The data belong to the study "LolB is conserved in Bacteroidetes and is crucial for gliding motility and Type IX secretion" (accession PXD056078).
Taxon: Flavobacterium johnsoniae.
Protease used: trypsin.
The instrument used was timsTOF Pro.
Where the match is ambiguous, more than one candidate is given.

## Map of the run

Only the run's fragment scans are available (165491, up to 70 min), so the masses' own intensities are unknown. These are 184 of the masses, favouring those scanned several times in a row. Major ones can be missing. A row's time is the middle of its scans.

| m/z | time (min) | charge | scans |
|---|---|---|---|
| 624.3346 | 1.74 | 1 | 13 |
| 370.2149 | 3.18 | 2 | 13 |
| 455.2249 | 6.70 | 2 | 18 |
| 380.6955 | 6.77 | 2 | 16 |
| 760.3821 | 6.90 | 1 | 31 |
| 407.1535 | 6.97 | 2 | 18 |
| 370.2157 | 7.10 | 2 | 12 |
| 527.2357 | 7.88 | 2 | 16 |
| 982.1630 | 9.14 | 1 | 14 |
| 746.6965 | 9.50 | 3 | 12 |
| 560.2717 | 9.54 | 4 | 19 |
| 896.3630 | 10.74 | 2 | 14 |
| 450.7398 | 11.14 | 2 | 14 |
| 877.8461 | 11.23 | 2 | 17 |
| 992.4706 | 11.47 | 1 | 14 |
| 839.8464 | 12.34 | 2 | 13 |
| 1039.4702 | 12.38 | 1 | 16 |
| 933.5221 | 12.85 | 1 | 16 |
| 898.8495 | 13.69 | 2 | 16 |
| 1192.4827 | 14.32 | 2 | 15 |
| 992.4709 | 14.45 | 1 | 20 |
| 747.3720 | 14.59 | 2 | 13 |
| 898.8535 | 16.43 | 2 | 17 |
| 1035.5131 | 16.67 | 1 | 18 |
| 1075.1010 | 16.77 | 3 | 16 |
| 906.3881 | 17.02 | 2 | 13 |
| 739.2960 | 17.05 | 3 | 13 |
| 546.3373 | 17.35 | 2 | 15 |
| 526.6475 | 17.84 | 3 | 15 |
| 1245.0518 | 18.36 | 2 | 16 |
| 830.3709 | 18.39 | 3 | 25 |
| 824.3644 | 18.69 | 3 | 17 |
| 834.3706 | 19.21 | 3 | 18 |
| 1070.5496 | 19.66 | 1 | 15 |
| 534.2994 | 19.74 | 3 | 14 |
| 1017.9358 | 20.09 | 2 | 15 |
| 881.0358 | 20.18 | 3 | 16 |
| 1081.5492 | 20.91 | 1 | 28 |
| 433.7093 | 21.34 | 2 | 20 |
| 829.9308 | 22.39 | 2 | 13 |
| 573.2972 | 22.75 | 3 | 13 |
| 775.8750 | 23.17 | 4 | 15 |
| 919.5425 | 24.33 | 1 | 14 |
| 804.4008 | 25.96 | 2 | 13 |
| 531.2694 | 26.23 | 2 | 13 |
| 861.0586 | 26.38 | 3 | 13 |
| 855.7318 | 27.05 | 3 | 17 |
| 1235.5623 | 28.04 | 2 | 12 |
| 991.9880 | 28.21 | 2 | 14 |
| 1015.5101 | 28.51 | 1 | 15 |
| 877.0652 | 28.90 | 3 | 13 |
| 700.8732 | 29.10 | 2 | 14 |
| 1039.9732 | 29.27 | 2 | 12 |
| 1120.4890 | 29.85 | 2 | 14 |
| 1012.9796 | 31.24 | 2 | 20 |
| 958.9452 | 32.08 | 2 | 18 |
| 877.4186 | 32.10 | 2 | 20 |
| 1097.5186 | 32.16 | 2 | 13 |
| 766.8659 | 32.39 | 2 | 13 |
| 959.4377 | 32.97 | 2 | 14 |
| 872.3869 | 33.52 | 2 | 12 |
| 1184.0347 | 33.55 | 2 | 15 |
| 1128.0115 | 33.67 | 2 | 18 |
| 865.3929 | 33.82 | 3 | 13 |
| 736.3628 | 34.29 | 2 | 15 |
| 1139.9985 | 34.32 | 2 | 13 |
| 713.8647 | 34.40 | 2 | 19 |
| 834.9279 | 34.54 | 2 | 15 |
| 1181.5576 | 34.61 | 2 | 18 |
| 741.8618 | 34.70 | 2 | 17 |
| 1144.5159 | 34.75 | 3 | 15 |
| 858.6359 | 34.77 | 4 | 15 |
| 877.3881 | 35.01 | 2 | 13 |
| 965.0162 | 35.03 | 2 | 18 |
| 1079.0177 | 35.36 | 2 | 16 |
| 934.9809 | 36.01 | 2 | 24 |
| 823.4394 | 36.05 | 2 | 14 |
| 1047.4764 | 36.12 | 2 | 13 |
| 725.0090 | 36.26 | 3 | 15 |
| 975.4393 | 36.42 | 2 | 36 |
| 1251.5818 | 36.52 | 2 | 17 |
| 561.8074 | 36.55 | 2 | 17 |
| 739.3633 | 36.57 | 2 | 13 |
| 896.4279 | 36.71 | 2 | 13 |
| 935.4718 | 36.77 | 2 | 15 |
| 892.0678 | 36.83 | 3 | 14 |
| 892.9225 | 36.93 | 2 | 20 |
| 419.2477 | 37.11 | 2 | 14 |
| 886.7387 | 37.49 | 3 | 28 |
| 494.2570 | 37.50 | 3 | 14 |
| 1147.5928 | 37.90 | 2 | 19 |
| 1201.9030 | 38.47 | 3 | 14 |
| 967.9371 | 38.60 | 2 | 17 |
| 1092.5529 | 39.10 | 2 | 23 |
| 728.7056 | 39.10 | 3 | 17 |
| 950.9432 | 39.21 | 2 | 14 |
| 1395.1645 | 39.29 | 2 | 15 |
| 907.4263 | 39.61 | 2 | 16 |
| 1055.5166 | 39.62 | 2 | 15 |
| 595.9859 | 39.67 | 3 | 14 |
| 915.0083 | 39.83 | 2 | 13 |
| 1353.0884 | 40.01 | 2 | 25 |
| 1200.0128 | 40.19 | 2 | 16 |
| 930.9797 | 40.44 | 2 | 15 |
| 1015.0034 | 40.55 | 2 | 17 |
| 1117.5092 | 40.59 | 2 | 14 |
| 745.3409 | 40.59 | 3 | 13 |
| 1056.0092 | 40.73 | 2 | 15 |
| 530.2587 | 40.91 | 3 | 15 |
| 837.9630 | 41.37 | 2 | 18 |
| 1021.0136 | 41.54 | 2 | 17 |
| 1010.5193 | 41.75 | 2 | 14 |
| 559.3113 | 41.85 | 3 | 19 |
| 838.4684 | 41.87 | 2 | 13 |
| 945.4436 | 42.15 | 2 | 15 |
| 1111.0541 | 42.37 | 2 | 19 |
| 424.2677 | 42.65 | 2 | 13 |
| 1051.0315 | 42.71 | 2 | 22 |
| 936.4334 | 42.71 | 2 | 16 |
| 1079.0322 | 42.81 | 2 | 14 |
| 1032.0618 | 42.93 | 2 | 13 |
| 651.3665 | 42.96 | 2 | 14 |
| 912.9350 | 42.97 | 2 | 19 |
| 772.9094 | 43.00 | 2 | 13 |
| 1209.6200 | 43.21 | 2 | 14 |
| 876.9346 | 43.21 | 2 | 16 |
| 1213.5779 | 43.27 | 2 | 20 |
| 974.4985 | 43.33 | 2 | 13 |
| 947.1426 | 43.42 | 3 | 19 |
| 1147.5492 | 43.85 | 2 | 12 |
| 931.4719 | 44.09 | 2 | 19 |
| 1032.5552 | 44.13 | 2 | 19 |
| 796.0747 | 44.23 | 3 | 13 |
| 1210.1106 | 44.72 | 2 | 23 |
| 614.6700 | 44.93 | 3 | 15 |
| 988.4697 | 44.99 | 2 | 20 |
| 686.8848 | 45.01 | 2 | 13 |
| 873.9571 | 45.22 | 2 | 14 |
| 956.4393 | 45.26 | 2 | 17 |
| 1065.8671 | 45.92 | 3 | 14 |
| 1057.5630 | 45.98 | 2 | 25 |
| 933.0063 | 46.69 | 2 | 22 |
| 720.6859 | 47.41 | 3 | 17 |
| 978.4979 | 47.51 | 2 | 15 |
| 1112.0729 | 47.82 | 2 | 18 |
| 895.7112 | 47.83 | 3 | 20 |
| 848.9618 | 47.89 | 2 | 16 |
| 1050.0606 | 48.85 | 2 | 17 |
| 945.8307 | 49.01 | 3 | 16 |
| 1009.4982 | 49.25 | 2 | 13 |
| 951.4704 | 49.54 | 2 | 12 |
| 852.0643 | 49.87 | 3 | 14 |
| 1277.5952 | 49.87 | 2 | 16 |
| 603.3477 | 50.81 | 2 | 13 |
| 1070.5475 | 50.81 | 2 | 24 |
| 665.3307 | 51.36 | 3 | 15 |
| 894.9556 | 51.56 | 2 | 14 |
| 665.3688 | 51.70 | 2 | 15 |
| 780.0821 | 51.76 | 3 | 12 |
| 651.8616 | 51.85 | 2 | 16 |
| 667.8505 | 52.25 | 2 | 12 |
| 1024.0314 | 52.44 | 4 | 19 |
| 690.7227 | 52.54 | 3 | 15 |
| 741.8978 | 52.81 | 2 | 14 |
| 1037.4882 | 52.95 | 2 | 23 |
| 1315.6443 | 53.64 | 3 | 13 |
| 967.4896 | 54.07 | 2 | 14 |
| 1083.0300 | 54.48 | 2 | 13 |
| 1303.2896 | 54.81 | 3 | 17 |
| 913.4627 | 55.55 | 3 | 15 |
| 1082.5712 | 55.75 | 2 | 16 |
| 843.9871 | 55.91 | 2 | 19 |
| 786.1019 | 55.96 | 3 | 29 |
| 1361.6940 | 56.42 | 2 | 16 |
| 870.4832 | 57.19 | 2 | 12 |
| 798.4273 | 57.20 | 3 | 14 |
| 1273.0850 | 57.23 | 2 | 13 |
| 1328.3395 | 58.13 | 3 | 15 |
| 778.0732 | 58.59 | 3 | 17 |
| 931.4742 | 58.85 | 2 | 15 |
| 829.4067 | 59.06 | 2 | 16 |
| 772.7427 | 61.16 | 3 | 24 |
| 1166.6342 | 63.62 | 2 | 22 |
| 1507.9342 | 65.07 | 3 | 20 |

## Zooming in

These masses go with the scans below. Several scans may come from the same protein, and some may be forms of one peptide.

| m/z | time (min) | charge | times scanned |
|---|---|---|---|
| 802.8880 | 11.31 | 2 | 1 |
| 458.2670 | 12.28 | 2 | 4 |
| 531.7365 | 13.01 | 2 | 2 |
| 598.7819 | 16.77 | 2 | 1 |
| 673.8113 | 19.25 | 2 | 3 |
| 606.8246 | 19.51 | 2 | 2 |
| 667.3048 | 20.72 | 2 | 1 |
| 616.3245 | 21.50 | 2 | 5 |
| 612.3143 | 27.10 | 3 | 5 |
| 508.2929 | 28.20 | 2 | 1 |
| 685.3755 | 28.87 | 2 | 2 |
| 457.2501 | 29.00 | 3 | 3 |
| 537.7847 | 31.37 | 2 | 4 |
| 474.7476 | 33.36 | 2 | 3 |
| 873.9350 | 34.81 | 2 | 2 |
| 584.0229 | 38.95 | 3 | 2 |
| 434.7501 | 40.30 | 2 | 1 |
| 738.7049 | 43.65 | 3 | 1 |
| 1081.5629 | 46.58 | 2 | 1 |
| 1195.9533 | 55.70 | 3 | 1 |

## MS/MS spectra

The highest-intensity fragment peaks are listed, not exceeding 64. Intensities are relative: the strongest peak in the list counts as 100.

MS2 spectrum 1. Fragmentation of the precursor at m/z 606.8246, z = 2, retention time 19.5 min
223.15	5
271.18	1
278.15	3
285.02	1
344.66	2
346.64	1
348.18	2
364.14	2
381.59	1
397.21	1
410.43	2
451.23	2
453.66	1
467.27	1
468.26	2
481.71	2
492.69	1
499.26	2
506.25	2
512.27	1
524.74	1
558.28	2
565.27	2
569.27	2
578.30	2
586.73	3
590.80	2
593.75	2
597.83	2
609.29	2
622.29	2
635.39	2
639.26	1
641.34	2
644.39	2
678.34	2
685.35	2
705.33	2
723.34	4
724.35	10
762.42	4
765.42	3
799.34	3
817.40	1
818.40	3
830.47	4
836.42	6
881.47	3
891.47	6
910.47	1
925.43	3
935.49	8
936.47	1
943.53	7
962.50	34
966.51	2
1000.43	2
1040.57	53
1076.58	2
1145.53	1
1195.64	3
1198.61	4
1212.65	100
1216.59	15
Matched peaks:
a2	223.15
y2	278.15
b4	451.23
b5	565.27
parent-H2O++	597.83
b6	622.29
b7-H2O	705.33
b7	723.34
y7	762.42
b8	836.42
y8	891.47
b9	935.49
y9	962.50
parent	1212.65
Proposed sequence: HIAENGTIVMK - almost certain

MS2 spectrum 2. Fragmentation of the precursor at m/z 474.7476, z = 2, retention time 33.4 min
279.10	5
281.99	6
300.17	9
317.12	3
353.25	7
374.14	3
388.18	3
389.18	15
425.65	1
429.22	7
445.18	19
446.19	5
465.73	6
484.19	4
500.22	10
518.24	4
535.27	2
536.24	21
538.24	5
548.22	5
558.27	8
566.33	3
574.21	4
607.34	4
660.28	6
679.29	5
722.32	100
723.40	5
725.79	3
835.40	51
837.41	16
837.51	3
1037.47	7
Matched peaks:
y3-H2O	389.18
y4-H2O	518.24
y4	536.24
y5	722.32
y6	835.40
Proposed sequence: IIWEEMK - highly likely

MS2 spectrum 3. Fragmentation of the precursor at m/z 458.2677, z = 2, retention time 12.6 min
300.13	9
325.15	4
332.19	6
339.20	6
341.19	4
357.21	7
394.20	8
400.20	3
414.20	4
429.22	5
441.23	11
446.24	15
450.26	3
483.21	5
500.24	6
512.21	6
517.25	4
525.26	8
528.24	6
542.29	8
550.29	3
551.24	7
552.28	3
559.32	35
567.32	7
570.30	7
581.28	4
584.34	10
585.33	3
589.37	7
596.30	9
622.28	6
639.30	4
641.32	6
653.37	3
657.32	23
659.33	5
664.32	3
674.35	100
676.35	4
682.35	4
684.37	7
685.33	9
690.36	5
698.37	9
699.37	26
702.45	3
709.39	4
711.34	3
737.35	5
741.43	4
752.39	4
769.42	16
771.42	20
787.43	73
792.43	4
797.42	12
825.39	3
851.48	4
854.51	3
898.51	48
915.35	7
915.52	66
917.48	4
Matched peaks:
internal-NNA	300.13
y3	332.19
b3-H2O	339.20
b3	357.21
y4	446.24
y5-NH3	542.29
y5	559.32
b5-NH3	567.32
b5	584.34
y6-NH3	657.32
y6	674.35
b6	698.37
a7	741.43
b7-NH3	752.39
b7	769.42
y7	787.43
parent	915.52
Proposed sequence: KLDLNNAK - almost certain

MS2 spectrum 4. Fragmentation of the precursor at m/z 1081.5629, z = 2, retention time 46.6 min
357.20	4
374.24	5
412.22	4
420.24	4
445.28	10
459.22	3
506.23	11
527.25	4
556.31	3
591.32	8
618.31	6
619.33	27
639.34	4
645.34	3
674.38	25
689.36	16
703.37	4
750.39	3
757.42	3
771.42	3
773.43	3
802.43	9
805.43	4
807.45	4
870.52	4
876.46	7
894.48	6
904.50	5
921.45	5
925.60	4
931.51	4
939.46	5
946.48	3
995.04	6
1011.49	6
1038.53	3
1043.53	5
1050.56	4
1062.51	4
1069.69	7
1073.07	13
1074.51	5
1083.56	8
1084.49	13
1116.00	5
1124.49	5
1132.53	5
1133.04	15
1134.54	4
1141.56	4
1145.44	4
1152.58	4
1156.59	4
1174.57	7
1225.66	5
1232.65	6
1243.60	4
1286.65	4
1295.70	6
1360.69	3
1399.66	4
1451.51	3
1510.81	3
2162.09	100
Matched peaks: -
Proposed sequence: unknown

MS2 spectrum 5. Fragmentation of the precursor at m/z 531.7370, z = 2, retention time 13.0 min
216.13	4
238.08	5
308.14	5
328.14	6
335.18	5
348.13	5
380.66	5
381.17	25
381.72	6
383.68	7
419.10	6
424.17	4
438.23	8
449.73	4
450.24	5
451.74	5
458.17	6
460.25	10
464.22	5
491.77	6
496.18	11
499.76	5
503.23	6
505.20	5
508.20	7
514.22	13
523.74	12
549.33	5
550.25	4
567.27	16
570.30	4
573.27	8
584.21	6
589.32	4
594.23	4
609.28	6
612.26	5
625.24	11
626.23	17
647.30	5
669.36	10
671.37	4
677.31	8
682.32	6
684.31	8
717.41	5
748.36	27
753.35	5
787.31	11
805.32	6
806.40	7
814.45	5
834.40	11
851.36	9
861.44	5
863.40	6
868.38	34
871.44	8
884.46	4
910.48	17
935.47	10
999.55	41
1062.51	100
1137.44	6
Matched peaks:
b3	381.17
y3	438.23
y7++	503.23
y4-NH3	550.25
y4	567.27
b5	625.24
y6-NH3	851.36
y6	868.38
Proposed sequence: GHWDEYQK - almost certain

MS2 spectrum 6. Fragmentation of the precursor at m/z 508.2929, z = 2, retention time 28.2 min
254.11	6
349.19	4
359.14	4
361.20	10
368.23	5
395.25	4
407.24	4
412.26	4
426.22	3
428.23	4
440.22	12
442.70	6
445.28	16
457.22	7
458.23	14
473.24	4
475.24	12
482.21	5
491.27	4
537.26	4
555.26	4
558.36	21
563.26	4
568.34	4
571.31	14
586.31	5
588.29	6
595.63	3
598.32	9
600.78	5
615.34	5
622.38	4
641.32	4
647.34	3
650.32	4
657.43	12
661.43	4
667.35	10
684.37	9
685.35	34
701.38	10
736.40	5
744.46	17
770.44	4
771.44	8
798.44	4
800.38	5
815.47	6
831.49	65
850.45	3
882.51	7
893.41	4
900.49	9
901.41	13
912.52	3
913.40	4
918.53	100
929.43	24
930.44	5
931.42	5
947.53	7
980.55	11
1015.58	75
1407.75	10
Matched peaks:
b3-H2O	254.11
internal-LNLA	412.26
b5-H2O	440.22
y4	445.28
b5	458.23
y5	558.36
b6	571.31
y6	657.43
b7-H2O	667.35
b7	685.35
a8	770.44
b8	798.44
y8	831.49
y9	918.53
parent	1015.58
Proposed sequence: PSSSVLNLAK - almost certain

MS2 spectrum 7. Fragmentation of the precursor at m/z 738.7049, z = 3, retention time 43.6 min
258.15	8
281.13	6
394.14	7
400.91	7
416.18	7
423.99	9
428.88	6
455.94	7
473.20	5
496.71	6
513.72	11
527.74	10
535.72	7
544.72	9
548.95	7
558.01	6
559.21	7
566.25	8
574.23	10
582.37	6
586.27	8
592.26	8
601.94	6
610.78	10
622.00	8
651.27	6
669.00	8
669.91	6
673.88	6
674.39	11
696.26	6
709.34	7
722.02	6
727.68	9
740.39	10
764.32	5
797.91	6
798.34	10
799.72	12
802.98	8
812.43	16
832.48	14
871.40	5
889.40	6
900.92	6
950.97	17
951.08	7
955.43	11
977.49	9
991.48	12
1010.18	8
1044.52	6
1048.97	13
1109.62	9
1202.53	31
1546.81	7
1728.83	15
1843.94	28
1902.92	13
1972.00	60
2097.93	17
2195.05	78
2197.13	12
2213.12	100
Matched peaks:
b10-H2O++	544.72
b6-NH3	574.23
y11++	673.88
y13++	812.43
y7	832.48
y16++	950.97
y17-H2O++	977.49
b11-NH3	1202.53
y15	1843.94
y17	1972.00
Proposed sequence: QNAGGYYNHTLYFNILTPK - highly likely

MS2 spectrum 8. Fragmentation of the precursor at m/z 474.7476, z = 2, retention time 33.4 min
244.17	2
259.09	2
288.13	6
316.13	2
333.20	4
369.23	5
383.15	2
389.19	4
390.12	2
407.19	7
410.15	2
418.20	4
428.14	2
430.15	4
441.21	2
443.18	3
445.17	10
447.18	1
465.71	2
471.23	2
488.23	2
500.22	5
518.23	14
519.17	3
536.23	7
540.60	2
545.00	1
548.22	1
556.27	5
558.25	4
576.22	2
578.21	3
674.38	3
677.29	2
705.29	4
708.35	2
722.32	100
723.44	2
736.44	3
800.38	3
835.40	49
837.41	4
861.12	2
Same precursor as scan 2 and at about the same time. Recurring here: that scan's y4, y5 and y6.
Matched peaks:
internal-EE	259.09
y3-H2O	389.19
y3	407.19
y6++	418.20
internal-WEE	445.17
y4-H2O	518.23
y4	536.23
internal-IWEE	558.25
y5-NH3	705.29
y5	722.32
y6	835.40
Proposed sequence: IIWEEMK - almost certain

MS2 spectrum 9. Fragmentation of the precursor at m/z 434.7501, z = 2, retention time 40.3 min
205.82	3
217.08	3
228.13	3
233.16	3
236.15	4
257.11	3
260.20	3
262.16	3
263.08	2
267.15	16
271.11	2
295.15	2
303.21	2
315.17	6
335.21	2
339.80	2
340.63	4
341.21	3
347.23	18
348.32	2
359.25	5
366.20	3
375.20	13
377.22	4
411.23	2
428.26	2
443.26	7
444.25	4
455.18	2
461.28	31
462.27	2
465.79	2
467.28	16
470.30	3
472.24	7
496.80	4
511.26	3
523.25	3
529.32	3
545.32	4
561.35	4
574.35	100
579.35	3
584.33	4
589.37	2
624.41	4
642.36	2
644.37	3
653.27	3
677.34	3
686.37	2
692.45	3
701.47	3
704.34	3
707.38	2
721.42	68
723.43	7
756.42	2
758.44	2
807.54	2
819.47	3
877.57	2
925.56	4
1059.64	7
Matched peaks:
internal-LN	228.13
a2	267.15
b2	295.15
internal-NLS	315.17
y3	347.23
internal-FLN	375.20
y4-H2O	443.26
y4-NH3	444.25
y4	461.28
y5	574.35
y6	721.42
Proposed sequence: FFLNLSK - highly likely

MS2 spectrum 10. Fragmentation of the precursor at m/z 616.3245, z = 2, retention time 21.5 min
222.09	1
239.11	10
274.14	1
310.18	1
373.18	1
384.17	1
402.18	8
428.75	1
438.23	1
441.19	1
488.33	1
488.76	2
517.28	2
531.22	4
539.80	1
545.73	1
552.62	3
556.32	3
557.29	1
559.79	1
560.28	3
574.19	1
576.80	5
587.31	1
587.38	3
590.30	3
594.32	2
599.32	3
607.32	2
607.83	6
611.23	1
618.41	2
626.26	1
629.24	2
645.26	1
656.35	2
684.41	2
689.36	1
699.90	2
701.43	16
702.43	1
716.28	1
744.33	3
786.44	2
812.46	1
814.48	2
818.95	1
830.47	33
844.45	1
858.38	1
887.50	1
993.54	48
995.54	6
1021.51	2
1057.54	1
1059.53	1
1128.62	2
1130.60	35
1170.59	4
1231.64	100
Matched peaks:
b2	239.11
b3-H2O	384.17
b3	402.18
y4	488.33
y8-NH3++	488.76
b4	531.22
y9-NH3++	557.29
y5	587.38
parent-H2O++	607.32
b5	645.26
y6-NH3	684.41
y6	701.43
b6	744.33
y7-H2O	812.46
y7	830.47
y8	993.54
b9	1057.54
y9	1130.60
parent	1231.64
Proposed sequence: THYENVLVTR - almost certain

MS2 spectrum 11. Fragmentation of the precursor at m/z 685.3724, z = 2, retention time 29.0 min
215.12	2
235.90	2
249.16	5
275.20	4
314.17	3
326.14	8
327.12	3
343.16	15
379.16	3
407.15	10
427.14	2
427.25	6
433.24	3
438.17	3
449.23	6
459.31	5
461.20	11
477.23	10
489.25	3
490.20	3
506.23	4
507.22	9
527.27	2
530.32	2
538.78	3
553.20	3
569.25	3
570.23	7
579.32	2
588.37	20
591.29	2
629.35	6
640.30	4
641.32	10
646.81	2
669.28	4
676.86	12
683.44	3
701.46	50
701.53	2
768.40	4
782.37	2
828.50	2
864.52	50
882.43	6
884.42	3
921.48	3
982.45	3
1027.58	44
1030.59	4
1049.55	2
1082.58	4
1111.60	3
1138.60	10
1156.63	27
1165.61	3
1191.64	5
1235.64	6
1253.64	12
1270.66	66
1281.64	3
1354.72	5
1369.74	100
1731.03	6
Matched peaks:
y2	275.20
internal-IEA	314.17
b3-NH3	326.14
b3	343.16
internal-NEY	407.15
internal-YIEA	477.23
b4	506.23
y5	588.37
b5	669.28
parent-NH3++	676.86
y6-H2O	683.44
y6	701.46
b6	782.37
y7	864.52
b8	982.45
y8	1027.58
y9-H2O	1138.60
y9	1156.63
y10-NH3	1253.64
y10	1270.66
parent	1369.74
Proposed sequence: VNEYYIEALKK - almost certain

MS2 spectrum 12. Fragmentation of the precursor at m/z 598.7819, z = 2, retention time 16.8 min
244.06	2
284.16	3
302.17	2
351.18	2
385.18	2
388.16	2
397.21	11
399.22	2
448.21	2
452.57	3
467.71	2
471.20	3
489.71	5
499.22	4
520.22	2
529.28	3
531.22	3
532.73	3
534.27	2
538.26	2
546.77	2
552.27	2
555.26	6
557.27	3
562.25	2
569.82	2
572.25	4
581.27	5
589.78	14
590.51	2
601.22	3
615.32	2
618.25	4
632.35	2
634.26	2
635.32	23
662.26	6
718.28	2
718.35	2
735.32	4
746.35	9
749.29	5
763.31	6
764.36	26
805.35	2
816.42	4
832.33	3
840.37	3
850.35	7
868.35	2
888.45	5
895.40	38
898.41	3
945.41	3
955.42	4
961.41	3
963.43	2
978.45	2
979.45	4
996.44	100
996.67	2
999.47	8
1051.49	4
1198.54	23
Matched peaks:
b3-H2O	284.16
b3	302.17
y3	397.21
y7++	448.21
y8-H2O++	489.71
internal-ETHY	531.22
y4	534.27
y9++	555.26
b5	562.25
parent-H2O++	589.78
y5	635.32
y6-H2O	746.35
y6	764.36
y7	895.40
b8-H2O	945.41
b8	963.43
y8-H2O	978.45
y8	996.44
Proposed sequence: SLTMETHYSK - almost certain

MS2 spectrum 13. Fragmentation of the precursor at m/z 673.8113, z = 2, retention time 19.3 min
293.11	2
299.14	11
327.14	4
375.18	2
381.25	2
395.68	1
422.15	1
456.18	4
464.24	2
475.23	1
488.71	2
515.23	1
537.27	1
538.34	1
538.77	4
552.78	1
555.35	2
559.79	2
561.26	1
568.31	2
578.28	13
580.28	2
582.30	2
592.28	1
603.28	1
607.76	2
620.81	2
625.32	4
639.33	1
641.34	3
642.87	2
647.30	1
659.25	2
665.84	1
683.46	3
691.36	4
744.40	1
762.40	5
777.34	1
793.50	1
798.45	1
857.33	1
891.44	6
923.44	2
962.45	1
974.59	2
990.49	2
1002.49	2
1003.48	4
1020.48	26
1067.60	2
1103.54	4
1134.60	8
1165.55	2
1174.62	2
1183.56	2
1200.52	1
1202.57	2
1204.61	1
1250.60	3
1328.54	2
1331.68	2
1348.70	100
Matched peaks:
a2	299.14
b2	327.14
internal-YEE	422.15
b3	456.18
y4	464.24
y5-NH3	561.26
y5	578.28
y10++	592.28
y6	691.36
y7-H2O	744.40
y7	762.40
y8	891.44
y9-H2O	1002.49
y9	1020.48
y10-H2O	1165.55
y10	1183.56
b10	1200.52
Proposed sequence: YYEEAINETSK - almost certain

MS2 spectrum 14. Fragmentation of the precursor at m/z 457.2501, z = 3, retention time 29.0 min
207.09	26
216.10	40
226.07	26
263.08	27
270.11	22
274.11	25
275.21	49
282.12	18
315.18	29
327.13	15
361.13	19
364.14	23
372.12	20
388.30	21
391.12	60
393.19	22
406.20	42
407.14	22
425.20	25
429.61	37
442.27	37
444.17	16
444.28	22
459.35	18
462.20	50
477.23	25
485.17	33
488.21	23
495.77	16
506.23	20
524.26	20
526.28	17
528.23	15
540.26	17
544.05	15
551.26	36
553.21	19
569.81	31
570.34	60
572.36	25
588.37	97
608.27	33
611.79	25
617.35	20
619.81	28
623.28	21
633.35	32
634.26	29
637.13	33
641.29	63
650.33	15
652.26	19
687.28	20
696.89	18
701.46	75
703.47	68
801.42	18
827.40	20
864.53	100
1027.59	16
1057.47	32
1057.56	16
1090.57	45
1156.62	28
Same neutral mass as scan 11, at another charge and at about the same time. Recurring here: that scan's b4, y2, y5, y6, y7, y8 and y9.
Matched peaks:
y2	275.21
internal-YIE	406.20
internal-EALK	442.27
internal-YIEA	477.23
b4-H2O	488.21
b4	506.23
y9-H2O++	569.81
y5	588.37
b5-NH3	652.26
y6	701.46
y7	864.53
y8	1027.59
y9	1156.62
Proposed sequence: VNEYYIEALKK - almost certain

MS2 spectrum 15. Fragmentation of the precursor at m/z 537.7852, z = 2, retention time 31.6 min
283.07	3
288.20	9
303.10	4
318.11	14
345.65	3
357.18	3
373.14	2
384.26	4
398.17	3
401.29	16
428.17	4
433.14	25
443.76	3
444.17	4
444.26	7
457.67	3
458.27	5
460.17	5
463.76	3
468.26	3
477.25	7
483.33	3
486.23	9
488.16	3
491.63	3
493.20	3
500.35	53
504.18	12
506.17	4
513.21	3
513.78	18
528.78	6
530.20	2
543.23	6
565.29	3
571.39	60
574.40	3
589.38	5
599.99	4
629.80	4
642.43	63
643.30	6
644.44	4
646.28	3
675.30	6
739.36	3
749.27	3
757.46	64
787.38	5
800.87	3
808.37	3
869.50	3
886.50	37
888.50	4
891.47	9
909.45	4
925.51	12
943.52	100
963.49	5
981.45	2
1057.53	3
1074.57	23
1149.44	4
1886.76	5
Matched peaks:
y2	288.20
b3	318.11
internal-GEDA	373.14
y3-NH3	384.26
y3	401.29
b4	433.14
y8++	443.76
y4-NH3	483.33
y4	500.35
b5	504.18
parent-H2O++	528.78
y5	571.39
y6	642.43
y7	757.46
b8	787.38
y8	886.50
y9-H2O	925.51
y9	943.52
parent	1074.57
Proposed sequence: MGEDAAVLIR - almost certain

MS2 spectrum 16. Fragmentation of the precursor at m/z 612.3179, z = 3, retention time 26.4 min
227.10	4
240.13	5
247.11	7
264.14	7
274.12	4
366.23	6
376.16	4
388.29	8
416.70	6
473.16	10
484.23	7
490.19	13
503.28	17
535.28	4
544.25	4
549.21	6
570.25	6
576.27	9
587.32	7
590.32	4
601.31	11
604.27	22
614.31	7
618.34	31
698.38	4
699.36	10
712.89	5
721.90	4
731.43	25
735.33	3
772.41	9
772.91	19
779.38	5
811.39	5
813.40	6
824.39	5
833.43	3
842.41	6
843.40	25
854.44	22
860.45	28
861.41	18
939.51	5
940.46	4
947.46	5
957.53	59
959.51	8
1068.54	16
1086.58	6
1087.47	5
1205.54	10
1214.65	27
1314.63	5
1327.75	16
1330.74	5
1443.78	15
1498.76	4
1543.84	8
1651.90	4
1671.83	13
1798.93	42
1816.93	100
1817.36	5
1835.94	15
Matched peaks:
internal-EP	227.10
a2	264.14
b2-H2O	274.12
b3-NH3	376.16
y3	388.29
b4-H2O	490.19
y9-NH3++	535.28
b9-NH3++	544.25
y5-NH3	601.31
b5-NH3	604.27
y5	618.34
y12-H2O++	712.89
y12++	721.90
y6	731.43
y13++	772.41
b13-H2O++	779.38
b7-NH3	861.41
y8-H2O	939.51
y8	957.53
y9-H2O	1068.54
y9	1086.58
b9-NH3	1087.47
y10	1214.65
b11-H2O	1314.63
y11	1327.75
y13	1543.84
b14-NH3	1671.83
Proposed sequence: QYTDIKEPELDDKIK - almost certain

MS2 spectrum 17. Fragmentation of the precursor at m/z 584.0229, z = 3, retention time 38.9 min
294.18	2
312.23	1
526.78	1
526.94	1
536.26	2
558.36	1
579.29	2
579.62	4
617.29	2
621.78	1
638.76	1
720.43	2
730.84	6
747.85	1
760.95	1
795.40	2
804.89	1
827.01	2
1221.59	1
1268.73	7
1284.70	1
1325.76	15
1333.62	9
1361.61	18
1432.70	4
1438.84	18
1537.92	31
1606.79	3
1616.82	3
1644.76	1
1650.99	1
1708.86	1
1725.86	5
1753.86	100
Matched peaks:
b3	312.23
y5	558.36
y15-NH3++	760.95
y12	1268.73
y13	1325.76
y14	1438.84
y15	1537.92
y16	1650.99
Proposed sequence: VIVIGPRPSSSVLNLAK - highly likely

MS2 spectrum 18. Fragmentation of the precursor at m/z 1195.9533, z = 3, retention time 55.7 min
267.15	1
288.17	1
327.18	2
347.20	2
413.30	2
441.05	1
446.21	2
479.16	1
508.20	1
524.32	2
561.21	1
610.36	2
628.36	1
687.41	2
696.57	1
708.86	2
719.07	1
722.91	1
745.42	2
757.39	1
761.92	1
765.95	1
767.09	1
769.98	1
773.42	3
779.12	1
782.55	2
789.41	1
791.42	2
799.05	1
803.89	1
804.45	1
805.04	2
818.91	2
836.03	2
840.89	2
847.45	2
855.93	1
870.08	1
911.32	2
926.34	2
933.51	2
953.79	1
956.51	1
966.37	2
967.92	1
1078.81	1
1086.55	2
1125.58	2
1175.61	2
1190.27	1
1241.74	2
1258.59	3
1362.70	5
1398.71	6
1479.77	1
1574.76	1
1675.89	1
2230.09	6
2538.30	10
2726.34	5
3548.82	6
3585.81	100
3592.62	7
Matched peaks:
y3	347.20
b5-NH3	524.32
b6-H2O	610.36
b6	628.36
b7-H2O	773.42
b7	791.42
b9	933.51
y19++	1086.55
parent-NH3+++	1190.27
y25++	1362.70
y27++	1479.77
y23	2538.30
Proposed sequence: VNILTSYAADPIVGAETNTHFIVENDPLIMAEK - about even

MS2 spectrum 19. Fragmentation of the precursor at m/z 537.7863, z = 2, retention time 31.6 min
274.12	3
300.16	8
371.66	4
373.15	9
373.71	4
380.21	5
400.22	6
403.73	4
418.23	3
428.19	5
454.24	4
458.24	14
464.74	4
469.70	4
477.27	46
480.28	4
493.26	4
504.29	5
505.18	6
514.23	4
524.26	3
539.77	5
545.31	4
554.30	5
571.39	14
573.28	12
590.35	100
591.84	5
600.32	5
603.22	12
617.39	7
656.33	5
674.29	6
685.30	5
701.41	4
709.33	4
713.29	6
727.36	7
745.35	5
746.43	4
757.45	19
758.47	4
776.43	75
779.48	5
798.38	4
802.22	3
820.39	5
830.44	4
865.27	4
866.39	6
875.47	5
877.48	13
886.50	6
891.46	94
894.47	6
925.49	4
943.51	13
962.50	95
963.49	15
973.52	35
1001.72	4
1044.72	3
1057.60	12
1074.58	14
Same precursor as scan 15 and at about the same time. The peaks in common include scan 15's y5, y7, y8 and y9.
Matched peaks:
y5	571.39
b7	674.29
y7	757.45
y8	886.50
y9-H2O	925.49
y9	943.51
Proposed sequence: MGEDAAVLIR - highly likely

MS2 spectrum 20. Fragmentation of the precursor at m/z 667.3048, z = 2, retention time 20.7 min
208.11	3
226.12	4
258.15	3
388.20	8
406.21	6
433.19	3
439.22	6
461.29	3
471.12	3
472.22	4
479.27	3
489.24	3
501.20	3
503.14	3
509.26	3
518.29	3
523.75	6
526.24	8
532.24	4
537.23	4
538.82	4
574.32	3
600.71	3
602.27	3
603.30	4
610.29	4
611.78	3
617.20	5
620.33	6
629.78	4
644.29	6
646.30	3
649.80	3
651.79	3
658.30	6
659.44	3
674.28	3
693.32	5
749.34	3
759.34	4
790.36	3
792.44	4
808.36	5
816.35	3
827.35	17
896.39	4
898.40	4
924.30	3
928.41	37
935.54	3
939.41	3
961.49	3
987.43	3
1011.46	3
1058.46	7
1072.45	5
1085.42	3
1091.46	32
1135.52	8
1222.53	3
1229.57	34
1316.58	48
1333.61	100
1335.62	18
Matched peaks:
b2-NH3	226.12
y2-H2O	258.15
b3-H2O	388.20
b3	406.21
y3	439.22
b4-H2O	489.24
y4	526.24
y8-H2O++	537.23
y9++	610.29
parent-H2O++	658.30
b5	693.32
b6-H2O	790.36
b6	808.36
y6	827.35
y7	928.41
b8	1058.46
y8	1091.46
parent	1333.61
Proposed sequence: NKYTWDSYEK - almost certain

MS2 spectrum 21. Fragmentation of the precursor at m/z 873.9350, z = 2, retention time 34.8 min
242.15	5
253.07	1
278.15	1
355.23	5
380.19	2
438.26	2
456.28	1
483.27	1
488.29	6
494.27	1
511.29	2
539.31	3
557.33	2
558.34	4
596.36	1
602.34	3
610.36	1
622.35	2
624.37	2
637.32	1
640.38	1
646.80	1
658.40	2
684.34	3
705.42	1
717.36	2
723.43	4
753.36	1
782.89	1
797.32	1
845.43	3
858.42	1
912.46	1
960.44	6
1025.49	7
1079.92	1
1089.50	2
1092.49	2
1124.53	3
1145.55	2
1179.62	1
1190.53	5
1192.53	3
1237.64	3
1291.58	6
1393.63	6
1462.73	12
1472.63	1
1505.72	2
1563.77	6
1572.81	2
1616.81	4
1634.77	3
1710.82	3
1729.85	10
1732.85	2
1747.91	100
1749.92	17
Matched peaks:
b2	242.15
y2	278.15
b3	355.23
b4	456.28
y4	488.29
b5-H2O	539.31
b5	557.33
y5	602.34
b6-H2O	640.38
y6	717.36
y13++	753.36
y7	845.43
y8	960.44
y9	1089.50
b10	1145.55
y10	1190.53
y11	1291.58
y13	1505.72
Proposed sequence: LQITTTEDQDNPLMK - almost certain

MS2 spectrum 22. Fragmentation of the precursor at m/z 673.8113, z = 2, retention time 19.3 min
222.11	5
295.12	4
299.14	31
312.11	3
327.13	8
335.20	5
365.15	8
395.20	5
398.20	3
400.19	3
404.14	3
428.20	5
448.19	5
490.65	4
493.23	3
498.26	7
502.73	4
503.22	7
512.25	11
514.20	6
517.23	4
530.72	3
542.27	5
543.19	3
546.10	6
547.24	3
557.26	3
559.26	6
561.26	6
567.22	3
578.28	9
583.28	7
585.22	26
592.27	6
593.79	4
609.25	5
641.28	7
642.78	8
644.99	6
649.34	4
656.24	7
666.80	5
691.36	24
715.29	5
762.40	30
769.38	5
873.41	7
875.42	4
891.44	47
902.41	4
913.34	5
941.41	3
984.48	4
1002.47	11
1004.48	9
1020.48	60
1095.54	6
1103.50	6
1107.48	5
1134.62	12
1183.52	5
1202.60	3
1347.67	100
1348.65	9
The same precursor as scan 13 and at about the same time. Shared peaks include that scan's b2, y5, y6, y7, y8, y9 and y10++.
Matched peaks:
a2	299.14
b2	327.13
y3	335.20
y5-NH3	561.26
b4-H2O	567.22
y5	578.28
y10-H2O++	583.28
b4	585.22
y10++	592.27
y6	691.36
y7	762.40
y8	891.44
y9-H2O	1002.47
y9	1020.48
Proposed sequence: YYEEAINETSK - almost certain

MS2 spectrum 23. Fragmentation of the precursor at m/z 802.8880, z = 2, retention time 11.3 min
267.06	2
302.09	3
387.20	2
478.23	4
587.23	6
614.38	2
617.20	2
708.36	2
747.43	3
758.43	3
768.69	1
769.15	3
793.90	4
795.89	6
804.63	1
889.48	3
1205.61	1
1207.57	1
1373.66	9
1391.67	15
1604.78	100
Matched peaks:
b6	587.23
parent-H2O++	793.90
y7	889.48
y12-NH3	1373.66
Proposed sequence: VDADADEKEEKLDK - about even

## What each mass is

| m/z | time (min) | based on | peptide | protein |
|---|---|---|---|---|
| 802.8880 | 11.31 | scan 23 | VDADADEKEEKLDK (uncertain) | Polyphosphate kinase-2-related domain-containing protein (A5F9T8), if the peptide is right |
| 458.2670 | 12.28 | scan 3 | KLDLNNAK | Superoxide dismutase (A0A1M5PEC3) |
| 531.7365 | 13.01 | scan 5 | GHWDEYQK | Polyphosphate kinase-2-related domain-containing protein (A5F9T8) |
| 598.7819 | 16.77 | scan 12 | SLTMETHYSK | Superoxide dismutase (A0A1M5PEC3) |
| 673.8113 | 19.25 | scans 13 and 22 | YYEEAINETSK | Polyphosphate kinase-2-related domain-containing protein (A5F9T8) |
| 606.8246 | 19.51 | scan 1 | HIAENGTIVMK | Polyphosphate kinase-2-related domain-containing protein (A5F9T8) |
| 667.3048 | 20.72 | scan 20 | NKYTWDSYEK | Alpha-glycosyltransferase-like protein Glycosyltransferase family 4 (A5FN53) |
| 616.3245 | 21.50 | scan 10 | THYENVLVTR | Polyphosphate kinase-2-related domain-containing protein (A5F9T8) |
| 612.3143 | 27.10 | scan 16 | QYTDIKEPELDDKIK | Polyphosphate kinase-2-related domain-containing protein (A5F9T8) |
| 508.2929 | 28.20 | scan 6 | PSSSVLNLAK | Alpha-glycosyltransferase-like protein Glycosyltransferase family 4 (A5FN53) |
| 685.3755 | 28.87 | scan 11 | VNEYYIEALKK | Superoxide dismutase (A0A1M5PEC3) |
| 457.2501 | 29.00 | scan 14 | VNEYYIEALKK | Superoxide dismutase (A0A1M5PEC3) |
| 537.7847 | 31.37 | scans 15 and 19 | MGEDAAVLIR | Alpha-glycosyltransferase-like protein Glycosyltransferase family 4 (A5FN53) |
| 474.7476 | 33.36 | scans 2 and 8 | IIWEEMK | Polyphosphate kinase-2-related domain-containing protein (A5F9T8) |
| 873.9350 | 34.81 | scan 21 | LQITTTEDQDNPLMK | Superoxide dismutase (A0A1M5PEC3) |
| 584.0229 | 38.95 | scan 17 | VIVIGPRPSSSVLNLAK | Alpha-glycosyltransferase-like protein Glycosyltransferase family 4 (A5FN53) |
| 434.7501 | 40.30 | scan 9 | FFLNLSK | Polyphosphate kinase-2-related domain-containing protein (A5F9T8) |
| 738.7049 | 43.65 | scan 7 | QNAGGYYNHTLYFNILTPK | Superoxide dismutase (A0A1M5PEC3) |
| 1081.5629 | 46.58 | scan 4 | unlabelled | - |
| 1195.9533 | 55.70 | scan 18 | VNILTSYAADPIVGAETNTHFIVENDPLIMAEK (uncertain) | Alpha-glycosyltransferase-like protein Glycosyltransferase family 4 (A5FN53), if the peptide is right |

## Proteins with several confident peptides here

- Scans 1, 2, 5, 8, 9, 10, 13, 16 and 22: 7 peptides of Polyphosphate kinase-2-related domain-containing protein (Fjoh_5030, A5F9T8). These scans cover residues 124-133, 171-188, 217-235 and 258-279 of its 292 residues. Scan 23 may belong here too.
- Scans 3, 7, 11, 12, 14 and 21: 5 peptides of Superoxide dismutase (SAMN05444388_105342, A0A1M5PEC3). These scans cover residues 74-83, 112-119, 122-140, 189-203 and 246-256 of its 260 residues.
- Scans 6, 15, 17, 19 and 20: 4 peptides of Alpha-glycosyltransferase-like protein Glycosyltransferase family 4 (Fjoh_0338, A5FN53). These scans cover residues 252-268 and 361-380 of its 392 residues. Scan 18 may belong here too.